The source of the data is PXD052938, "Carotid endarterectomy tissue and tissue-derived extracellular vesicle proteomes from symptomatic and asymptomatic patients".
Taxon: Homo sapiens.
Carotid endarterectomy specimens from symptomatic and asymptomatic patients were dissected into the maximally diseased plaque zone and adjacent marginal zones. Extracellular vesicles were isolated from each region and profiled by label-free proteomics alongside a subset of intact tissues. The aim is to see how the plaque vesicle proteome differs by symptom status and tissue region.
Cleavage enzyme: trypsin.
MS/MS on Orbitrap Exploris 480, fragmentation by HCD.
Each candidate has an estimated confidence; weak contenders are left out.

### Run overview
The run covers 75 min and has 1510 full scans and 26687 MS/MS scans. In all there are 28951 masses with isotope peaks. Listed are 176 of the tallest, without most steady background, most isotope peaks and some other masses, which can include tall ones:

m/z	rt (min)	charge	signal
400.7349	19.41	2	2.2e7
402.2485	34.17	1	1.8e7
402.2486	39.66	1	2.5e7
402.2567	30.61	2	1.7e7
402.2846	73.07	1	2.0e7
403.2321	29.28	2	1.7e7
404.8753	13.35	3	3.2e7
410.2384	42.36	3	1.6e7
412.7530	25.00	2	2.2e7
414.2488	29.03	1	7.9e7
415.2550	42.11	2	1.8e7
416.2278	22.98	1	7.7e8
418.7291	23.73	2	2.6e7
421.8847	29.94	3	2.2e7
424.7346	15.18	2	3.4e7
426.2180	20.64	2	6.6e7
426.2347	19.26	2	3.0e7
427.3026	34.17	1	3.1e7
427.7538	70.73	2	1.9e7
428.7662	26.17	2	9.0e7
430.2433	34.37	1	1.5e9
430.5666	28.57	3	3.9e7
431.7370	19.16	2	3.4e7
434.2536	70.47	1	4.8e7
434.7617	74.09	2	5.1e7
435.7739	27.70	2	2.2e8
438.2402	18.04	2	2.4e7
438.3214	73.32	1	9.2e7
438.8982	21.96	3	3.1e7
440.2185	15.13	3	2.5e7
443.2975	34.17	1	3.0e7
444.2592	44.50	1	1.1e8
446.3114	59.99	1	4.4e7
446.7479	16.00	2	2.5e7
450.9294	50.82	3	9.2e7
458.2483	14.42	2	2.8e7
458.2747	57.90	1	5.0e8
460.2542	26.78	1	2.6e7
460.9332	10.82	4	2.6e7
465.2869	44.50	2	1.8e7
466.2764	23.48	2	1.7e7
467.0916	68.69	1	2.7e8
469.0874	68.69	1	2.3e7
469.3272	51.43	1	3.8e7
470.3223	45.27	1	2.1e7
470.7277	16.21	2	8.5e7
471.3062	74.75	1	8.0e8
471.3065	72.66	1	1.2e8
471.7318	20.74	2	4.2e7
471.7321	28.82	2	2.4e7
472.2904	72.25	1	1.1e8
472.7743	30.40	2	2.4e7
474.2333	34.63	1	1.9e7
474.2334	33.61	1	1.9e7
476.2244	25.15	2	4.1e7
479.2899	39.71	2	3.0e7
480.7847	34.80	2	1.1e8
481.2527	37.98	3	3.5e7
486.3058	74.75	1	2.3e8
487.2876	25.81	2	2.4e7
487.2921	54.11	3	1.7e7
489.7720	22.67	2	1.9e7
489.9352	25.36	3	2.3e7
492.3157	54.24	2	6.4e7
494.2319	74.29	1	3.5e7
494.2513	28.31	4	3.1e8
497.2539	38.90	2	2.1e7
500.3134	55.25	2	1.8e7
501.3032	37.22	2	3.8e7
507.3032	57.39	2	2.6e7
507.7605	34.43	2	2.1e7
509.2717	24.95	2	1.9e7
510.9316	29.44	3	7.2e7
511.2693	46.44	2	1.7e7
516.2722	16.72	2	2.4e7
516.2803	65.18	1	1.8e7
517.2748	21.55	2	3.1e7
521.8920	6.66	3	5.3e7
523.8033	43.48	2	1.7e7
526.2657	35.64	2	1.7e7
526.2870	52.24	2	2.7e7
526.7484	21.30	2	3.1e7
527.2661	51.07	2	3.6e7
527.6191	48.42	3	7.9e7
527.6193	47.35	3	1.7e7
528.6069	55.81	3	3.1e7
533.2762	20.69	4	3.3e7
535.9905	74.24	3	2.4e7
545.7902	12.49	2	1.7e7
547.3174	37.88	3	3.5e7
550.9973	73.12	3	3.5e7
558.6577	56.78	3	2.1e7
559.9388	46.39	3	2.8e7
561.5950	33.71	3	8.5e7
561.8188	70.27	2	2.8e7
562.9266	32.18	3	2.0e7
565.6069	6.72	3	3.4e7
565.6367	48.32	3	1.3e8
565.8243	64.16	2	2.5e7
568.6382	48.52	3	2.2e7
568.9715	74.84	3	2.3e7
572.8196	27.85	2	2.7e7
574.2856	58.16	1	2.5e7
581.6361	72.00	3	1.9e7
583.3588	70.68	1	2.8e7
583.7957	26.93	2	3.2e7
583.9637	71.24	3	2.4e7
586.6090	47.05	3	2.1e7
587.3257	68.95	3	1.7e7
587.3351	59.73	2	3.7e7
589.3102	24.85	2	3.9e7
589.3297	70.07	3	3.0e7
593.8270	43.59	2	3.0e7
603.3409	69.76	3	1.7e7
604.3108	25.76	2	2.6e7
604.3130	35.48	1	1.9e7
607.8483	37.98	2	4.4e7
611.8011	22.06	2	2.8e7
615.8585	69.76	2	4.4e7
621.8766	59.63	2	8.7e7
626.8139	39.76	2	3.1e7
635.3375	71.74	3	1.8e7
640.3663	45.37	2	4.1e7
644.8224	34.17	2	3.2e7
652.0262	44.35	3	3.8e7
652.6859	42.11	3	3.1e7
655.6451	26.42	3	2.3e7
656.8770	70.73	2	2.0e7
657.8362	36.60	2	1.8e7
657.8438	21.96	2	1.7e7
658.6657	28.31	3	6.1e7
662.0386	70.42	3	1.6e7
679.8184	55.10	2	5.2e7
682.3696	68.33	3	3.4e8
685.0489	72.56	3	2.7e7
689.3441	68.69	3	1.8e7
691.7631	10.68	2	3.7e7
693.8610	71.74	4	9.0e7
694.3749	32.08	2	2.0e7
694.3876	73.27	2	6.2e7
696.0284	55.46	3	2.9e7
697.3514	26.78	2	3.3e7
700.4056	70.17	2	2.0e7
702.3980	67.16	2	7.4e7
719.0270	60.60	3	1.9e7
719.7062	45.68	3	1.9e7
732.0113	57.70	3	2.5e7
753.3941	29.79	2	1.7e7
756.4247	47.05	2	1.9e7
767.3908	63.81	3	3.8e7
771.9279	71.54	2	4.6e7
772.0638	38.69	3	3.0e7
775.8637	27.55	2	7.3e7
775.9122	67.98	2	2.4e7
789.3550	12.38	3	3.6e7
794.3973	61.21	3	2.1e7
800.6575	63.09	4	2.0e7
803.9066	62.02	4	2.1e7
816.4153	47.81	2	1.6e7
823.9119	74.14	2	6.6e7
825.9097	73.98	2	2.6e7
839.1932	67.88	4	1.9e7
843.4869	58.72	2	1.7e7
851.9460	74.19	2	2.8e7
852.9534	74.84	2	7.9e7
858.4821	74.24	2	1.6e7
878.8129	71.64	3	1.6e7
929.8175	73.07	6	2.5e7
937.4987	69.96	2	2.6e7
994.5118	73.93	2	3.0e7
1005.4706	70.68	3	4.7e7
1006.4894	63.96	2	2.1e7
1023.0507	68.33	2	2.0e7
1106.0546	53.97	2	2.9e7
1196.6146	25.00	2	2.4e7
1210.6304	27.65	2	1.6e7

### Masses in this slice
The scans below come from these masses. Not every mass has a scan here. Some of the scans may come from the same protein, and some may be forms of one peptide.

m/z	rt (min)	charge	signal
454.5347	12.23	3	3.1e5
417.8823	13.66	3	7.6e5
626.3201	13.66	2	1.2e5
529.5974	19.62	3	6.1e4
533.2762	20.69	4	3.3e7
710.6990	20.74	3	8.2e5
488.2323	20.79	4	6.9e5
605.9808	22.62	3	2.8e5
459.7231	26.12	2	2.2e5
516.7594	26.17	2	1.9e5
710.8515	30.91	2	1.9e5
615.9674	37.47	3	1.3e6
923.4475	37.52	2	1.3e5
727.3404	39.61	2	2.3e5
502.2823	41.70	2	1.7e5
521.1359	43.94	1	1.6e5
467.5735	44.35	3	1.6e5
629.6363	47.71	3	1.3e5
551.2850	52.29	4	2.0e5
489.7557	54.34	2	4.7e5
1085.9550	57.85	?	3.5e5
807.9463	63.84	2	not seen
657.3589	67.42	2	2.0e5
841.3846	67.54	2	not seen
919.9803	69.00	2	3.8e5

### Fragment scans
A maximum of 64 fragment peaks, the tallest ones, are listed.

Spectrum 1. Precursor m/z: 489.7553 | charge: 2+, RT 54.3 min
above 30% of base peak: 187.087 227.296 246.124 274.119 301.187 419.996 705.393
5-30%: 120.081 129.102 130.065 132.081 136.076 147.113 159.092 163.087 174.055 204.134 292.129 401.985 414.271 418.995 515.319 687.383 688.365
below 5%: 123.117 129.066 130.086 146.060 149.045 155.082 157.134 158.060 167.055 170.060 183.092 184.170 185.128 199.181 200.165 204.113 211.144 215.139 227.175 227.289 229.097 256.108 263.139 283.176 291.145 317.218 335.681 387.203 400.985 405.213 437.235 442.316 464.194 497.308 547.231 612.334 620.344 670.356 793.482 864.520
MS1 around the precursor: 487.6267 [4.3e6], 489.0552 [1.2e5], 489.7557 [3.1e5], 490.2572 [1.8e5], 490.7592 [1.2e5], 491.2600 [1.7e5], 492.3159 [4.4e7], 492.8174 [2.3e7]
Rank 1: SWW[+3.9949]TLPGK, good, 90%
From: Epithelial membrane protein 3 (EMP3, P54852)
Fragment matches: 301.187 [y3], 246.124 [a2], 705.393 [y6], 274.119 [b2], 515.319 [y5], 414.271 [y4], 688.365 [y6-NH3], 204.134 [y2], 147.113 [y1], 292.129 [internal W[+3.9949]T], 687.383 [y6-H2O], 159.092 [immonium W], 129.102 [y1-H2O], 283.176 [y3-H2O], 387.203 [internal W[+3.9949]TL-H2O], 405.213 [internal W[+3.9949]TL], 464.194 [b3], 130.086 [y1-NH3], 547.231 [b4-H2O], 256.108 [b2-H2O], 497.308 [y5-H2O], 155.082 [internal PG], 437.235 [y7-H2O++], 211.144 [internal LP], 215.139 [internal TL]

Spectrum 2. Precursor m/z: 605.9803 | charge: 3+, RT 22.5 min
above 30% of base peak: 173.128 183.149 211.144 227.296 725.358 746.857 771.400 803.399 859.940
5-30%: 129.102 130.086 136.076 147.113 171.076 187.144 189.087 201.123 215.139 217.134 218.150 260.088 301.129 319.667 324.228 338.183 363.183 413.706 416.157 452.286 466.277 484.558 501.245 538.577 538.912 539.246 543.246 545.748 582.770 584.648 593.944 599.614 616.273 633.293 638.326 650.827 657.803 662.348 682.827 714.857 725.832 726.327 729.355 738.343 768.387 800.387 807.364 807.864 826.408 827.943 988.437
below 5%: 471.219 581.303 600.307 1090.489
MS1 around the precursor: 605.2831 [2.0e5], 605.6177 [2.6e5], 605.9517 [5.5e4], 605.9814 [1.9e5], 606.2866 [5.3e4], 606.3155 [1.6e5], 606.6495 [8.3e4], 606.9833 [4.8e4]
Rank 1: PLLQVTRQEEEM[+15.9949]QAK, firm, 99%
From: Myosin-11 (MYH11, P35749)
Fragment matches: 803.399 [y13++], 183.149 [a2], 211.144 [b2], 859.940 [y14++], 771.400 [y13-CH4SO++], 746.857 [y12++], 682.827 [y11++], 827.943 [y14-CH4SO++], 714.857 [y12-CH4SO++], 584.648 [precursor-CH4SO+++], 201.123 [y2-NH3], 129.102 [y1-H2O], 147.113 [y1], 633.293 [y10++], 324.228 [b3], 826.408 [b14-H2O++], 650.827 [y11-CH4SO++], 218.150 [y2], 452.286 [b4], 130.086 [y1-NH3], 738.343 [y12-NH3++], 662.348 [b11++], 582.770 [y9++], 600.307 [precursor-NH3+++]

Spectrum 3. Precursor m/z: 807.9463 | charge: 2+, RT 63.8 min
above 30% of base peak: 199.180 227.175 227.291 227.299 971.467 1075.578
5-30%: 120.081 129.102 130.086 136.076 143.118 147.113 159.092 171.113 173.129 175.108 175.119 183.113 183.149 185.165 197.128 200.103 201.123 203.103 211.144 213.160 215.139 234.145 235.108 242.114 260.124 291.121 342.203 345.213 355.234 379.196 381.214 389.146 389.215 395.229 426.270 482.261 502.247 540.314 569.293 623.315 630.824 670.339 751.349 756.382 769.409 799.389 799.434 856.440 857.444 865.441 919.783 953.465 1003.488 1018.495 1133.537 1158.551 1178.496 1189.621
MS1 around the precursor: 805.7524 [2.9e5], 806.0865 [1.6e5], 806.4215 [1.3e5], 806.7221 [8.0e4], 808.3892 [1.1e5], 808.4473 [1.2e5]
Rank 1: LLQANPILESFGNAK, firm, 99%
From: Myosin-10 (MYH10, P35580)
Fragment matches: 199.180 [a2], 1075.578 [y10], 227.175 [b2], 120.081 [immonium F], 130.086 [y1-NH3], 147.113 [y1], 201.123 [y2-NH3], 1189.621 [y11], 623.315 [y6], 355.234 [b3], 129.102 [y1-H2O], 865.441 [y8], 389.215 [y4], 426.270 [b4], 799.434 [precursor-NH3++], 540.314 [b5]

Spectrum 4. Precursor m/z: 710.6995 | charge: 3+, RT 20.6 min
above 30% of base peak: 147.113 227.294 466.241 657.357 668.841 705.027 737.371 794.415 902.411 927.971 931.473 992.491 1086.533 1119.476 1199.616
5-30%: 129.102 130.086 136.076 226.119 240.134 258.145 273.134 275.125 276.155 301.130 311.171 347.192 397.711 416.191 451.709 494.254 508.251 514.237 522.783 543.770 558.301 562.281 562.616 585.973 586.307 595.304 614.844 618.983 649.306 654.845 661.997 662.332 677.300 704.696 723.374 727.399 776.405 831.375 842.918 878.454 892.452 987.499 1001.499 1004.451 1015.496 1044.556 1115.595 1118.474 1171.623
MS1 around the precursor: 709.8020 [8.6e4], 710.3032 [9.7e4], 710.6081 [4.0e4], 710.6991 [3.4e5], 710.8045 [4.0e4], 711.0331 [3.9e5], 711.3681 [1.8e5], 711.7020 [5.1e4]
Rank 1: RDQNYPGAIAIHHPNVAEK, firm, 99%
From: Protease 1 (P15636, Achromobacter lyticus), a common contaminant
Fragment matches: 657.357 [y6], 1199.616 [b11], 902.411 [b8], 668.841 [b12++], 794.415 [y7], 737.371 [b13++], 1086.533 [b10], 931.473 [y8], 466.241 [y8++], 992.491 [b18++], 705.027 [precursor-NH3+++], 147.113 [y1], 927.971 [b17++], 451.709 [b8++], 543.770 [b10++], 677.300 [b5], 129.102 [y1-H2O], 508.251 [b9++], 1115.595 [y10], 276.155 [y2], 130.086 [y1-NH3], 892.452 [b16++], 831.375 [b7], 1171.623 [a11], 1044.556 [y9], 347.192 [y3], 258.145 [y2-H2O], 1015.496 [b9], 776.405 [y7-H2O], 397.711 [y7++], 704.696 [precursor-H2O+++], 522.783 [y9++], 514.237 [b4], 558.301 [y10++], 842.918 [b15++], 416.191 [b7++], 136.076 [immonium Y], 275.125 [internal HH], 226.119 [internal PGA], 614.844 [y11++], 987.499 [y18++], 727.399 [y14++], 649.306 [a5], 311.171 [internal PNV]

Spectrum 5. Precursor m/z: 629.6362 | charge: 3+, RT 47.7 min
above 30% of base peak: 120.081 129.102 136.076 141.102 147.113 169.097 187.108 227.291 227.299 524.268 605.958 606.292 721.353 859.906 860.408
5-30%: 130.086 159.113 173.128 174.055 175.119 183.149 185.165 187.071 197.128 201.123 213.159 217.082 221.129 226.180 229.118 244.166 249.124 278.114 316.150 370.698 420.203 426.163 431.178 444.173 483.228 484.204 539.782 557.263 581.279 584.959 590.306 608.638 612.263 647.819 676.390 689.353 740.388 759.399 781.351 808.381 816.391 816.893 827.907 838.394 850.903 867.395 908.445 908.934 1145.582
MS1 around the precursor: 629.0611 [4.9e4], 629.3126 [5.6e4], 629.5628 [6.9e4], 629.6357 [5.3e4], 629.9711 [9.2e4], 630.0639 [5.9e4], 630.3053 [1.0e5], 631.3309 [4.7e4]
Rank 1: APSW[+3.9949]FDTGLSEM[+15.9949]RLEK, good, 90%
From: Alpha-crystallin B chain (CRYAB, P02511)
Fragment matches: 606.292 [y15+++ iso1], 860.408 [y14++ iso1], 605.958 [y15+++], 120.081 [immonium F], 721.353 [y12++], 859.906 [y14++], 141.102 [a2], 147.113 [y1], 129.102 [y1-H2O], 169.097 [b2], 590.306 [y10++], 647.819 [y11++], 816.893 [y13++ iso1], 827.907 [y14-CH4SO++], 908.445 [y7], 850.903 [y14-H2O++], 130.086 [y1-NH3], 689.353 [y12-CH4SO++], 816.391 [y13++], 539.782 [y9++]

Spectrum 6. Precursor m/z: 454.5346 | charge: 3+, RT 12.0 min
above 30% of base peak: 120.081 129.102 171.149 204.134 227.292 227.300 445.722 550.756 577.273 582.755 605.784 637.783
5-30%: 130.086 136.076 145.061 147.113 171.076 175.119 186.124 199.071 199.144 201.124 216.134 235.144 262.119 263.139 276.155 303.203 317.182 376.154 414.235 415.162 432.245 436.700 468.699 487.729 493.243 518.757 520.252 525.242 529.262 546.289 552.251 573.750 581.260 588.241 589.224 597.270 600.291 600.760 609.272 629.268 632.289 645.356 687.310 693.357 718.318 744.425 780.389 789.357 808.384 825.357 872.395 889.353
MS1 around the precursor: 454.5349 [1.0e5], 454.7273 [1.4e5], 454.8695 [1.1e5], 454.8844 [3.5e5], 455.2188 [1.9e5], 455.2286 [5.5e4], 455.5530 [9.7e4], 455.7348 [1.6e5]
Rank 1: SGNEGREFYM[+15.9949]R, firm, 99%
From: Fibulin-5 (FBLN5, Q9UBX5)
Fragment matches: 120.081 [immonium F], 637.783 [y10++], 605.784 [y10-CH4SO++], 577.273 [y9-CH4SO++], 136.076 [immonium Y], 609.272 [y9++], 632.289 [y4], 487.729 [y7++], 145.061 [b2], 552.251 [y8++], 520.252 [y8-CH4SO++], 629.268 [y10-NH3++], 175.119 [y1], 600.760 [y9-NH3++]
Likely interfering peptide: QSFNEVGK/2 at m/z 454.73, with 147.113 [y1], 204.134 [y2], 303.203 [y3], 432.245 [y4], 546.289 [y5], 693.357 [y6], 780.389 [y7]

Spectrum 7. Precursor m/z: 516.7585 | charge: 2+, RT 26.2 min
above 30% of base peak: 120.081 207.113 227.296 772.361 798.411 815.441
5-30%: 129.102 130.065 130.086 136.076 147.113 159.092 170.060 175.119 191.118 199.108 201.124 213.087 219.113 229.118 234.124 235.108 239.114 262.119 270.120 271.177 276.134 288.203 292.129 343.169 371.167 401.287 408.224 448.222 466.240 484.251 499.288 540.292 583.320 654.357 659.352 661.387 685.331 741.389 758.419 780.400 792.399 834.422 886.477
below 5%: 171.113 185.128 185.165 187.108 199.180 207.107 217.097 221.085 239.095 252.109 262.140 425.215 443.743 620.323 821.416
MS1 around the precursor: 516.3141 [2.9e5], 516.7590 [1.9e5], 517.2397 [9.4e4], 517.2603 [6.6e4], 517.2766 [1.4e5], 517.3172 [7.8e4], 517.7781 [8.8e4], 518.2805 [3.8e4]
Rank 1: SFGSAVITHN, firm, 99%
From: Aquaporin-1 (AQP1, P29972)
Fragment matches: 207.113 [a2], 120.081 [immonium F], 798.411 [y8], 466.240 [y4-H2O], 235.108 [b2], 371.167 [y3], 270.120 [y2], 741.389 [y7], 484.251 [y4], 780.400 [y8-H2O], 583.320 [y5], 654.357 [y6], 292.129 [b3], 217.097 [b2-H2O], 252.109 [y2-H2O]

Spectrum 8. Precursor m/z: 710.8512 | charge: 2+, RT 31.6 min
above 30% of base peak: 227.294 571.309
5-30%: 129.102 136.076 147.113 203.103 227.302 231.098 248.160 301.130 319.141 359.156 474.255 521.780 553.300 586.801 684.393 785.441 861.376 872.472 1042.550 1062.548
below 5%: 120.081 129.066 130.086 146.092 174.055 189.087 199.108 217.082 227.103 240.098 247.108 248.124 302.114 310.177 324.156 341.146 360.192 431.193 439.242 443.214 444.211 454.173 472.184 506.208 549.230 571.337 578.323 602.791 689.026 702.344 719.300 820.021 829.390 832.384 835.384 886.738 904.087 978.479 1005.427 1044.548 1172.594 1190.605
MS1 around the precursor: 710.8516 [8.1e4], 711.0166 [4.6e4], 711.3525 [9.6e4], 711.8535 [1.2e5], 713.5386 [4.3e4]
Rank 1: TEQW[+3.9949]STLPPETK, good, 90%
From: Complement C4-B (C4B, P0C0L5) (or a close relative)
Fragment matches: 571.309 [y5], 872.472 [y8], 1062.548 [y9], 203.103 [a2], 586.801 [y10-H2O++], 231.098 [b2], 785.441 [y7], 684.393 [y6], 553.300 [y5-H2O], 359.156 [b3], 147.113 [y1], 248.160 [y2], 474.255 [y4], 129.102 [y1-H2O], 319.141 [internal QW[+3.9949]], 832.384 [b7-H2O], 549.230 [b4], 1190.605 [y10], 1172.594 [y10-H2O], 702.344 [precursor-NH3++], 130.086 [y1-NH3], 189.087 [internal ST], 719.300 [b6-H2O], 227.103 [internal PE], 324.156 [internal PPE], 199.108 [internal PE-CO], 341.146 [b3-H2O]

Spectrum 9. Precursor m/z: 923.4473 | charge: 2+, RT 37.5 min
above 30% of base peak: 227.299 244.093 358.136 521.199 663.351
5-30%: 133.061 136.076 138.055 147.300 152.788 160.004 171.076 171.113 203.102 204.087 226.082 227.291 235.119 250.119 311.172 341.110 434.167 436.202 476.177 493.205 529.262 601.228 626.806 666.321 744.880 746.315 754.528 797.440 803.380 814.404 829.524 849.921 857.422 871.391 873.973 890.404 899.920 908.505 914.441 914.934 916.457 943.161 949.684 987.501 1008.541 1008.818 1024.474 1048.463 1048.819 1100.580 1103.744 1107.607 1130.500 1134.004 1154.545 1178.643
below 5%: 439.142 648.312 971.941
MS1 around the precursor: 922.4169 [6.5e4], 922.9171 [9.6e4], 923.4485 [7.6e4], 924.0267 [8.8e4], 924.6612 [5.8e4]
Rank 1: DQNYPGAIAIHHPNVAE, firm, 99%
From: Protease 1 (P15636, Achromobacter lyticus), a common contaminant
Fragment matches: 358.136 [b3], 244.093 [b2], 521.199 [b4], 663.351 [y13++], 1100.580 [y10], 493.205 [a4], 914.934 [precursor-NH3++], 987.501 [y9], 803.380 [y7], 849.921 [b16++], 814.404 [b15++], 666.321 [y6], 529.262 [y5], 914.441 [precursor-H2O++], 857.422 [y16-NH3++], 311.172 [internal PNV], 341.110 [b3-NH3], 916.457 [y8], 235.119 [internal HP], 744.880 [y14++], 226.082 [b2-H2O], 601.228 [b5-NH3], 171.113 [internal VA], 136.076 [immonium Y], 746.315 [b7], 648.312 [y6-H2O]

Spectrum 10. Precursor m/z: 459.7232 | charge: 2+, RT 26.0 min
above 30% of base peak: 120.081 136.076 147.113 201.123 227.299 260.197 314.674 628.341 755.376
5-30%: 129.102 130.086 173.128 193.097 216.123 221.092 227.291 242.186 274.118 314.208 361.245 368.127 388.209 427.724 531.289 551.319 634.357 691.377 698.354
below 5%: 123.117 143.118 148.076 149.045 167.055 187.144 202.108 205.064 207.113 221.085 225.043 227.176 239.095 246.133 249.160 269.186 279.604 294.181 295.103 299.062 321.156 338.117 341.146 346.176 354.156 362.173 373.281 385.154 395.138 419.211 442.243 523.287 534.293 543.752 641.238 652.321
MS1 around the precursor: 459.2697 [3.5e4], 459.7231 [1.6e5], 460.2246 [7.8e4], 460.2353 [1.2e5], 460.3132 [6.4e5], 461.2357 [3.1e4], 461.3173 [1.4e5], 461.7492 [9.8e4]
Rank 1: YGM[+15.9949]W[+3.9949]TIK, good, 90%
From: Complement C5 (C5, P01031)
Fragment matches: 136.076 [immonium Y], 260.197 [y2], 147.113 [y1], 755.376 [y6], 129.102 [y1-H2O], 691.377 [y6-CH4SO], 130.086 [y1-NH3], 698.354 [y5], 221.092 [b2], 551.319 [y4], 193.097 [a2], 634.357 [y5-CH4SO], 242.186 [y2-H2O], 361.245 [y3], 427.724 [precursor-CH4SO++], 368.127 [b3], 338.117 [internal M[+15.9949]W[+3.9949]], 395.138 [internal GM[+15.9949]W[+3.9949]], 534.293 [y4-NH3], 205.064 [internal GM[+15.9949]], 641.238 [b5-H2O]

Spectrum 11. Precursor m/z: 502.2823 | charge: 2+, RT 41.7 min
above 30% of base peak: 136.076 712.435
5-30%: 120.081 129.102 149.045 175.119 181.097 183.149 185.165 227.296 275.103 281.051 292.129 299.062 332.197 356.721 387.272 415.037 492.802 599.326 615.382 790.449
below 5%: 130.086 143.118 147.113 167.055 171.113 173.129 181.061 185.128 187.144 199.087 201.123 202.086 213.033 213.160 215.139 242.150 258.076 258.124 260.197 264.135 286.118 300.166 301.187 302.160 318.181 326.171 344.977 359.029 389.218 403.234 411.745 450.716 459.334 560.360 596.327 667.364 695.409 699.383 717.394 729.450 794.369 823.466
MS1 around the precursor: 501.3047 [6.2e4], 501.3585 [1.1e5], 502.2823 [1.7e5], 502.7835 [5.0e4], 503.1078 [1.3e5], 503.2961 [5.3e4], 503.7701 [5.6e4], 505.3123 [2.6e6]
Rank 1: YQPIDLVR, good, 95%
From: Anoctamin-1 (ANO1, Q5XXA6) (or a close relative)
Fragment matches: 712.435 [y6], 136.076 [immonium Y], 292.129 [b2], 356.721 [y6++], 275.103 [b2-NH3], 175.119 [y1], 387.272 [y3], 185.165 [internal LV-CO], 615.382 [y5], 823.466 [y7-NH3], 411.745 [y7-H2O++], 213.160 [internal LV], 326.171 [internal PID], 695.409 [y6-NH3], 264.135 [a2]

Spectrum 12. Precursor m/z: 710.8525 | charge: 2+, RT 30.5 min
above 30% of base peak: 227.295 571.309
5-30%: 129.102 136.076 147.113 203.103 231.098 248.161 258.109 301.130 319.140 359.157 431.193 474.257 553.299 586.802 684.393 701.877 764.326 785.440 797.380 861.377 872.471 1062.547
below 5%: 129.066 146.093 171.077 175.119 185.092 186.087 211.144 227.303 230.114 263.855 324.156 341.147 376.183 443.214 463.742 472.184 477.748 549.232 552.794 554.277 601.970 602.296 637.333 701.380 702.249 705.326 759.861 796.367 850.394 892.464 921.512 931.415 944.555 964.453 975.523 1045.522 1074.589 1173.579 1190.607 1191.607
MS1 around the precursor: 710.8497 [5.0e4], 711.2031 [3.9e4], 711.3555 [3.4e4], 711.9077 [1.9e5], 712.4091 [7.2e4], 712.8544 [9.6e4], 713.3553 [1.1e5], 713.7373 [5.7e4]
Same precursor as scan 8. Recurring here: that scan's y2, y4, y5, y6, y7, y8, y9 and y10.
Rank 1: TEQW[+3.9949]STLPPETK, good, 90%
From: Complement C4-B (C4B, P0C0L5) (or a close relative)
Fragment matches: 571.309 [y5], 872.471 [y8], 785.440 [y7], 1062.547 [y9], 203.103 [a2], 231.098 [b2], 359.157 [b3], 586.802 [y10-H2O++], 319.140 [internal QW[+3.9949]], 474.257 [y4], 684.393 [y6], 129.102 [y1-H2O], 553.299 [y5-H2O], 248.161 [y2], 147.113 [y1], 258.109 [internal EQ], 1191.607 [y10 iso1], 1173.579 [y10-NH3], 1190.607 [y10], 341.147 [b3-H2O], 324.156 [internal PPE], 850.394 [b7], 230.114 [internal EQ-CO], 211.144 [internal LP], 1045.522 [y9-NH3], 549.232 [b4], 554.277 [y5-NH3]

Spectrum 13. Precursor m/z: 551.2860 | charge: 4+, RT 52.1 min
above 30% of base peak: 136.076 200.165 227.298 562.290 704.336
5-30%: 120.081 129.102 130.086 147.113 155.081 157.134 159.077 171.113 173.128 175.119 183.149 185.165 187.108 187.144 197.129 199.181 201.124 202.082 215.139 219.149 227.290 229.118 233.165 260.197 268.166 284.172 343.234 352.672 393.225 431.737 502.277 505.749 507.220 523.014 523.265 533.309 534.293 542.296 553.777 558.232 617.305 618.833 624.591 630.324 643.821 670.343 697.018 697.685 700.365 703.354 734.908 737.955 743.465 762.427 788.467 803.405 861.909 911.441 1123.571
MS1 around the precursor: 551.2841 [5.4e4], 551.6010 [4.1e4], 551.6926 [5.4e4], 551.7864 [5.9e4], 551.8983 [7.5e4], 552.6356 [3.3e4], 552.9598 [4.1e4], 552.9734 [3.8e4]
Rank 1: LPGIVAEGRDDLYVSDAFHK, firm, 99%
From: Antithrombin-III (SERPINC1, P01008)
Fragment matches: 136.076 [immonium Y], 704.336 [y6], 562.290 [b11++], 523.014 [y19++++], 120.081 [immonium F], 618.833 [b12++], 147.113 [y1], 523.265 [y19++++ iso1], 911.441 [y16++], 700.365 [b13++], 129.102 [y1-H2O], 553.777 [b11-NH3++], 803.405 [y7], 268.166 [b3], 352.672 [y6++], 861.909 [y15++], 697.018 [y19+++], 617.305 [y5], 183.149 [a2], 284.172 [y2], 130.086 [y1-NH3], 502.277 [y4], 1123.571 [b11]

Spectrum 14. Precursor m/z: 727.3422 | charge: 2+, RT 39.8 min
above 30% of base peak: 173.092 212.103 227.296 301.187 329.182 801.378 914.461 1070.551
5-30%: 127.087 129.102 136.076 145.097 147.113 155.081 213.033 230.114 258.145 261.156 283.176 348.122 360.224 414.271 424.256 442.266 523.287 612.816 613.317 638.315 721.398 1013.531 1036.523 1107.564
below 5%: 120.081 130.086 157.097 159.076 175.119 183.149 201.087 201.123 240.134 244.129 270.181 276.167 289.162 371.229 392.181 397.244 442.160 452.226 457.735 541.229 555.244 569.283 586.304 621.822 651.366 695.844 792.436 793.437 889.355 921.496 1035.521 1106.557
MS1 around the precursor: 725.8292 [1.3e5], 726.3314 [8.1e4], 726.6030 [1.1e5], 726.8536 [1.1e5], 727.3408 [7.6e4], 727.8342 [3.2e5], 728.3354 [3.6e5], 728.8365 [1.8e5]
Rank 1: AEM[+15.9949]ADQAAAW[+3.9949]LTR, speculative, 35%
From: Complement C4-B (C4B, P0C0L5), if the peptide is right
Fragment matches: 173.092 [a2], 721.398 [y6], 348.122 [b3], 792.436 [y7], 175.119 [y1], 201.087 [b2], 276.167 [y2], 1035.521 [y9], 1106.557 [y10]

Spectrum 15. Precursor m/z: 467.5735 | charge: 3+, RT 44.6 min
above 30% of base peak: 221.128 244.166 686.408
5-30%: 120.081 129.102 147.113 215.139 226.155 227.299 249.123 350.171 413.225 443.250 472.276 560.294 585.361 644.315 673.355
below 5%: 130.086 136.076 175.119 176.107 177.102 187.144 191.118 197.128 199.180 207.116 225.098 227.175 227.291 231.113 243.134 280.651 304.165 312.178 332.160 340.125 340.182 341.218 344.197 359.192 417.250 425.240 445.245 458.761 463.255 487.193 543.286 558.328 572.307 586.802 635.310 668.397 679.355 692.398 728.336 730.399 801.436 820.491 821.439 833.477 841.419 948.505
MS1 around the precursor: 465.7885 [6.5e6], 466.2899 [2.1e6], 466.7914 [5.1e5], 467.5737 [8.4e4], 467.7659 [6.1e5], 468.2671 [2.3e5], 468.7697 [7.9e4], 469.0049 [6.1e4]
Rank 1: LDSHFAGLFTHR, good, 90%
From: E3 ubiquitin-protein ligase TRIM47 (TRIM47, Q96LD4)
Fragment matches: 120.081 [immonium F], 644.315 [y11++], 413.225 [y3], 560.294 [y4], 801.436 [y7], 948.505 [y8], 175.119 [y1], 728.336 [b7], 730.399 [y6], 280.651 [y4++], 312.178 [y2], 841.419 [b8], 586.802 [y10++], 543.286 [y9++], 207.116 [y3++], 635.310 [y11-H2O++]
Likely interfering peptide: TFTLLDPK/2 at m/z 467.77, with 147.113 [y1], 244.166 [y2], 249.123 [b2], 350.171 [b3], 359.192 [y3], 463.255 [b4], 472.276 [y4], 585.361 [y5], 686.408 [y6], 833.477 [y7]

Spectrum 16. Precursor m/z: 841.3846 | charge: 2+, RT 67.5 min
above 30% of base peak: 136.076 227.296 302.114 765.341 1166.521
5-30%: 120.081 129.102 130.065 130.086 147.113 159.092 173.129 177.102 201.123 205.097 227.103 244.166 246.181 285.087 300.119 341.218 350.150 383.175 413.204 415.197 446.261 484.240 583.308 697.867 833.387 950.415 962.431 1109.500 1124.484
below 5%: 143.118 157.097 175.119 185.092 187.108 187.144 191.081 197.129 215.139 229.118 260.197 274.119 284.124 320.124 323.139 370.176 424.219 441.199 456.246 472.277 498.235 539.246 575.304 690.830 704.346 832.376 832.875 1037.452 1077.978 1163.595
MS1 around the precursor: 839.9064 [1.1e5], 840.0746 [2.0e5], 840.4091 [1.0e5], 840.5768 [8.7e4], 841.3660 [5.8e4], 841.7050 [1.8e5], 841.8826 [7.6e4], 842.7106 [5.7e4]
Rank 1: WDLTGFEEEEEAVK, firm, 99%
From: Anoctamin-1 (ANO1, Q5XXA6)
Fragment matches: 1166.521 [y10], 302.114 [b2], 120.081 [immonium F], 159.092 [immonium W], 962.431 [y8], 147.113 [y1], 129.102 [y1-H2O], 833.387 [y7], 1109.500 [y9], 415.197 [b3], 246.181 [y2], 446.261 [y4], 130.086 [y1-NH3], 832.875 [precursor-NH3++], 274.119 [a2], 704.346 [y6], 690.830 [y12++], 498.235 [b4-H2O], 832.376 [precursor-H2O++], 575.304 [y5]

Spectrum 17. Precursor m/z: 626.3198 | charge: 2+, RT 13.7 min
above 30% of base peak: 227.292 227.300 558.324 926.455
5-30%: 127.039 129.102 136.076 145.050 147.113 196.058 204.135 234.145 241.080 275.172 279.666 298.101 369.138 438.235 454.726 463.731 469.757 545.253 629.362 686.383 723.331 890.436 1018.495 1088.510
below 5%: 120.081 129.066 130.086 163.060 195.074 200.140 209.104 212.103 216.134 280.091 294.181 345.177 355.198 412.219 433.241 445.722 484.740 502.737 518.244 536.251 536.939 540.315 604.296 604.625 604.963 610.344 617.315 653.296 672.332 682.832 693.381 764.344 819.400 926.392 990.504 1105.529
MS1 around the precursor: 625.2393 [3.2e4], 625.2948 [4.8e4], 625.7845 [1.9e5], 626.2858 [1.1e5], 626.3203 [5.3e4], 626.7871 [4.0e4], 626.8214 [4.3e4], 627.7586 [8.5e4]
Rank 1: ASRDEIFAQSK, good, 90%
From: Myosin-10 (MYH10, P35580)
Fragment matches: 129.102 [y1-H2O], 234.145 [y2], 147.113 [y1], 1018.495 [b9], 890.436 [b8], 1088.510 [b10-NH3], 130.086 [y1-NH3], 819.400 [b7], 617.315 [precursor-H2O++], 672.332 [b6], 216.134 [y2-H2O], 433.241 [y4], 1105.529 [b10], 990.504 [a9], 445.722 [b8++], 120.081 [immonium F], 345.177 [y3-NH3]

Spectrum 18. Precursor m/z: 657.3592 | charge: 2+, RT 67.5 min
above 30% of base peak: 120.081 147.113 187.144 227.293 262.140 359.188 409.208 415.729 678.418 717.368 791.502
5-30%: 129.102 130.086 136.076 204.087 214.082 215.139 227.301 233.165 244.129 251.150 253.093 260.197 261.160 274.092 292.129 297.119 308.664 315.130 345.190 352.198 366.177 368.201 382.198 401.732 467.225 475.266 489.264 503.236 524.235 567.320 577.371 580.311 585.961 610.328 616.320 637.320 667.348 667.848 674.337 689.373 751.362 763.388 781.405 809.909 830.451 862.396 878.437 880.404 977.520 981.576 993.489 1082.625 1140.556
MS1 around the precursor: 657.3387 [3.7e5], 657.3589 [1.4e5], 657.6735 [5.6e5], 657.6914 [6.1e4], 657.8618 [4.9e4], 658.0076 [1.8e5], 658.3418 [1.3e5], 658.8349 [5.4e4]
Rank 1: GSSTW[+3.9949]LTAFVLK, good, 90%
From: Complement C4-B (C4B, P0C0L5)
Fragment matches: 120.081 [immonium F], 791.502 [y7], 678.418 [y6], 147.113 [y1], 981.576 [y8], 129.102 [y1-H2O], 130.086 [y1-NH3], 315.130 [b4-H2O], 260.197 [y2], 577.371 [y5], 214.082 [b3-H2O], 1082.625 [y9]

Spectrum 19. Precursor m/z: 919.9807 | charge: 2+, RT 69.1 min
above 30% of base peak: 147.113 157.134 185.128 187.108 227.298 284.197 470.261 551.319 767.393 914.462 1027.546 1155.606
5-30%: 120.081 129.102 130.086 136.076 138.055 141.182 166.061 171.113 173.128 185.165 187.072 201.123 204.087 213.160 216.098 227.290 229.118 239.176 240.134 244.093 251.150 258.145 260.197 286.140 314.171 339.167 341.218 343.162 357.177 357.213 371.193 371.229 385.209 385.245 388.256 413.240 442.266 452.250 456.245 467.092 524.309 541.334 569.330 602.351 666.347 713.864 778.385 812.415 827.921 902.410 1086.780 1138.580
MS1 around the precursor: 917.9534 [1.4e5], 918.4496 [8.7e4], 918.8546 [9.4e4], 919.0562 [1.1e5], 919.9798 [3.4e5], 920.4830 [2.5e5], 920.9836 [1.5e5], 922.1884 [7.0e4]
Rank 1: ALVEGVDQLFTDYQIK, firm, 99%
From: Complement C5 (C5, P01031)
Fragment matches: 185.128 [b2], 914.462 [y7], 1027.546 [y8], 767.393 [y6], 470.261 [b5], 157.134 [a2], 284.197 [b3], 551.319 [y4], 147.113 [y1], 1155.606 [y9], 569.330 [b6], 229.118 [internal VE], 286.140 [internal VEG], 136.076 [immonium Y], 120.081 [immonium F], 778.385 [y13++], 666.347 [y5], 129.102 [y1-H2O], 260.197 [y2], 541.334 [a6], 413.240 [b4], 388.256 [y3], 201.123 [internal VE-CO], 130.086 [y1-NH3], 357.177 [internal DQL], 244.093 [internal DQ], 442.266 [a5], 827.921 [y14++], 456.245 [internal VDQL], 812.415 [b8], 1138.580 [y9-NH3], 713.864 [y12++], 385.245 [a4], 185.165 [internal LV-CO], 213.160 [internal LV], 385.209 [internal VEGV], 187.072 [internal EG], 216.098 [internal DQ-CO], 371.229 [y3-NH3], 452.250 [b5-H2O], 343.162 [internal VDQ]

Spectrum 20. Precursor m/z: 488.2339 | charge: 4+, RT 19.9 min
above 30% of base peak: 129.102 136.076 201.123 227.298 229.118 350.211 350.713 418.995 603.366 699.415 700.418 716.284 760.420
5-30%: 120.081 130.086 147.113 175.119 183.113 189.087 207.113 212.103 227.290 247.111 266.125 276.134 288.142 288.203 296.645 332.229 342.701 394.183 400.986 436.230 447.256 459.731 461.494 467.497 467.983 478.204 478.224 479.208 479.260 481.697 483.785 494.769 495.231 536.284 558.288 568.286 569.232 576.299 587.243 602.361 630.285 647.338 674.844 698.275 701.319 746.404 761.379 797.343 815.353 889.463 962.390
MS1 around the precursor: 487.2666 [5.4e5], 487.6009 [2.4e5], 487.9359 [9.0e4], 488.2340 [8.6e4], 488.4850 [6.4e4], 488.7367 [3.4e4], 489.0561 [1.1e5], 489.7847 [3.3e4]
Rank 1: EERGDEVM[+15.9949]VELAEN[+0.9840]GKK, firm, 99%
From: Myosin-10 (MYH10, P35580)
Fragment matches: 716.284 [b6], 129.102 [y1-H2O], 760.420 [y7], 698.275 [b6-H2O], 147.113 [y1], 447.256 [y4], 568.286 [y10++], 536.284 [y10-CH4SO++], 647.338 [y6], 797.343 [b7-H2O], 815.353 [b7], 436.230 [y8-H2O++], 569.232 [b5-H2O], 130.086 [y1-NH3], 332.229 [y3], 576.299 [y5], 494.769 [y9++], 587.243 [b5], 889.463 [y8], 558.288 [y5-H2O], 481.697 [b8++], 962.390 [b8]

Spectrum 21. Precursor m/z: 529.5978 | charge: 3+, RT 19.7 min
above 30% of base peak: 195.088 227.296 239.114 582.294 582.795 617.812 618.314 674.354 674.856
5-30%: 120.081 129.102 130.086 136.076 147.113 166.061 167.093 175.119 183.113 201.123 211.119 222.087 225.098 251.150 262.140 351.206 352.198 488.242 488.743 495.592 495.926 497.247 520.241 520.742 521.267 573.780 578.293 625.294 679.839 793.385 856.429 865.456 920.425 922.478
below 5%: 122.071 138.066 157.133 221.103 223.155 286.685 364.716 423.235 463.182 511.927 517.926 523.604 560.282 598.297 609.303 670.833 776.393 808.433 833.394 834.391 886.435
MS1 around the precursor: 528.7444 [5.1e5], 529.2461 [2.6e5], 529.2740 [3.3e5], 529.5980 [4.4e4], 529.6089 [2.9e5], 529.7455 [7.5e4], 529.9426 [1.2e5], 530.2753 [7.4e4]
Rank 1: EVEERPAPTPW[+3.9949]GSK, speculative, 35%
From: Actin-related protein 2/3 complex subunit 1B (ARPC1B, O15143), if the peptide is right
Fragment matches: 679.839 [y12++], 147.113 [y1], 129.102 [y1-H2O], 578.293 [y5], 201.123 [a2], 130.086 [y1-NH3], 793.385 [b7-H2O], 625.294 [b5-H2O], 670.833 [y12-H2O++], 776.393 [y7], 523.604 [precursor-H2O+++], 560.282 [y5-H2O]

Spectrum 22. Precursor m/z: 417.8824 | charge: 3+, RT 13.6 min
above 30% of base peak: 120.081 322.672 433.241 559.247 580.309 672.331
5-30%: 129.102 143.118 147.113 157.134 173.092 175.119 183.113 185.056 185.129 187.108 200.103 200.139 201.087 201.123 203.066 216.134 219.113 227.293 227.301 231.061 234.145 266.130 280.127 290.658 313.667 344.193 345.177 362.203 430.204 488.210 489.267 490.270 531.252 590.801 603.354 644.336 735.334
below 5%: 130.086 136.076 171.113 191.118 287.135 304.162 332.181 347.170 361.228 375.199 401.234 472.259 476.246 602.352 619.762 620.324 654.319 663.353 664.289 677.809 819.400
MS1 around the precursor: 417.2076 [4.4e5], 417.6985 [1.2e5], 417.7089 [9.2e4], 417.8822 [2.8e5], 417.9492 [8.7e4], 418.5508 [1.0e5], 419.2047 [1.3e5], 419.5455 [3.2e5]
Same neutral mass as scan 17, at another charge and at about the same time. Recurring here: scan 17's b6, b7, y1, y2 and y4.
Rank 1: ASRDEIFAQSK, firm, 99%
From: Myosin-10 (MYH10, P35580)
Fragment matches: 559.247 [b5], 120.081 [immonium F], 580.309 [y5], 433.241 [y4], 672.331 [b6], 234.145 [y2], 531.252 [a5], 290.658 [y5++], 129.102 [y1-H2O], 147.113 [y1], 344.193 [y3-H2O], 362.203 [y3], 430.204 [b4], 590.801 [y10++], 345.177 [y3-NH3], 173.092 [y3-NH3++], 644.336 [a6], 216.134 [y2-H2O], 280.127 [b5++], 200.103 [internal AQ], 219.113 [internal FA], 488.210 [internal SRDE], 191.118 [internal FA-CO], 347.170 [internal FAQ], 819.400 [b7], 130.086 [y1-NH3], 287.135 [internal AQS], 654.319 [b6-H2O]

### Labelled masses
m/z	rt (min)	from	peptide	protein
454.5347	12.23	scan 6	SGNEGREFYM[+15.9949]R	FBLN5
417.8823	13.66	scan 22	ASRDEIFAQSK	MYH10
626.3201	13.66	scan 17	ASRDEIFAQSK	MYH10
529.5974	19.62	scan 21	EVEERPAPTPW[+3.9949]GSK (only a guess)	ARPC1B, if the peptide is right
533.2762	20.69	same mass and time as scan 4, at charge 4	RDQNYPGAIAIHHPNVAEK	Protease 1 (P15636) of Achromobacter lyticus, a contaminant
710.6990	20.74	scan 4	RDQNYPGAIAIHHPNVAEK	Protease 1 (P15636) of Achromobacter lyticus, a contaminant
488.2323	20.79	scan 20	EERGDEVM[+15.9949]VELAEN[+0.9840]GKK	MYH10
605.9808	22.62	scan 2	PLLQVTRQEEEM[+15.9949]QAK	MYH11
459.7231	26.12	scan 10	YGM[+15.9949]W[+3.9949]TIK	C5
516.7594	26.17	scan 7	SFGSAVITHN	AQP1
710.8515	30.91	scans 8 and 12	TEQW[+3.9949]STLPPETK	C4B (or a close relative)
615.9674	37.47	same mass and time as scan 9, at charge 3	DQNYPGAIAIHHPNVAE	Protease 1 (P15636) of Achromobacter lyticus, a contaminant
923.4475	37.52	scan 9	DQNYPGAIAIHHPNVAE	Protease 1 (P15636) of Achromobacter lyticus, a contaminant
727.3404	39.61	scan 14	AEM[+15.9949]ADQAAAW[+3.9949]LTR (only a guess)	C4B, if the peptide is right
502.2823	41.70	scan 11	YQPIDLVR	ANO1 (or a close relative)
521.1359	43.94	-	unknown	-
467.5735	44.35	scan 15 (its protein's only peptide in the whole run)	LDSHFAGLFTHR	TRIM47 (rests on one peptide)
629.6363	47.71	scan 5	APSW[+3.9949]FDTGLSEM[+15.9949]RLEK	CRYAB
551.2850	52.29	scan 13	LPGIVAEGRDDLYVSDAFHK	SERPINC1
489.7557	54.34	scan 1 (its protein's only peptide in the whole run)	SWW[+3.9949]TLPGK	EMP3 (rests on one peptide)
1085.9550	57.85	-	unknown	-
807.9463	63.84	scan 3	LLQANPILESFGNAK	MYH10
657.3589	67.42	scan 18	GSSTW[+3.9949]LTAFVLK	C4B
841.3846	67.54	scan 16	WDLTGFEEEEEAVK	ANO1
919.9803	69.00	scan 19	ALVEGVDQLFTDYQIK	C5

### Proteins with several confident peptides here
- Scans 3, 17, 20 and 22: 3 peptides of Myosin-10 (MYH10, P35580). These scans cover residues 52-68, 218-232 and 1666-1676 of its 1976 residues.
- Scans 4 and 9: 2 peptides of Protease 1 (P15636, Achromobacter lyticus), a common contaminant. These scans cover residues 342-360 of its 653 residues.
- Scans 8, 12 and 18: 2 peptides of Complement C4-B (C4B, P0C0L5). These scans cover residues 1031-1042 and 1073-1084 of its 1744 residues. 1 of the peptides could also come from a close relative. Scan 14 may belong here too.
- Scans 10 and 19: 2 peptides of Complement C5 (C5, P01031). These scans cover residues 196-202 and 1441-1456 of its 1676 residues.
- Scans 11 and 16: 2 peptides of Anoctamin-1 (ANO1, Q5XXA6). These scans cover residues 314-321 and 438-451 of its 986 residues. 1 of the peptides could also come from a close relative.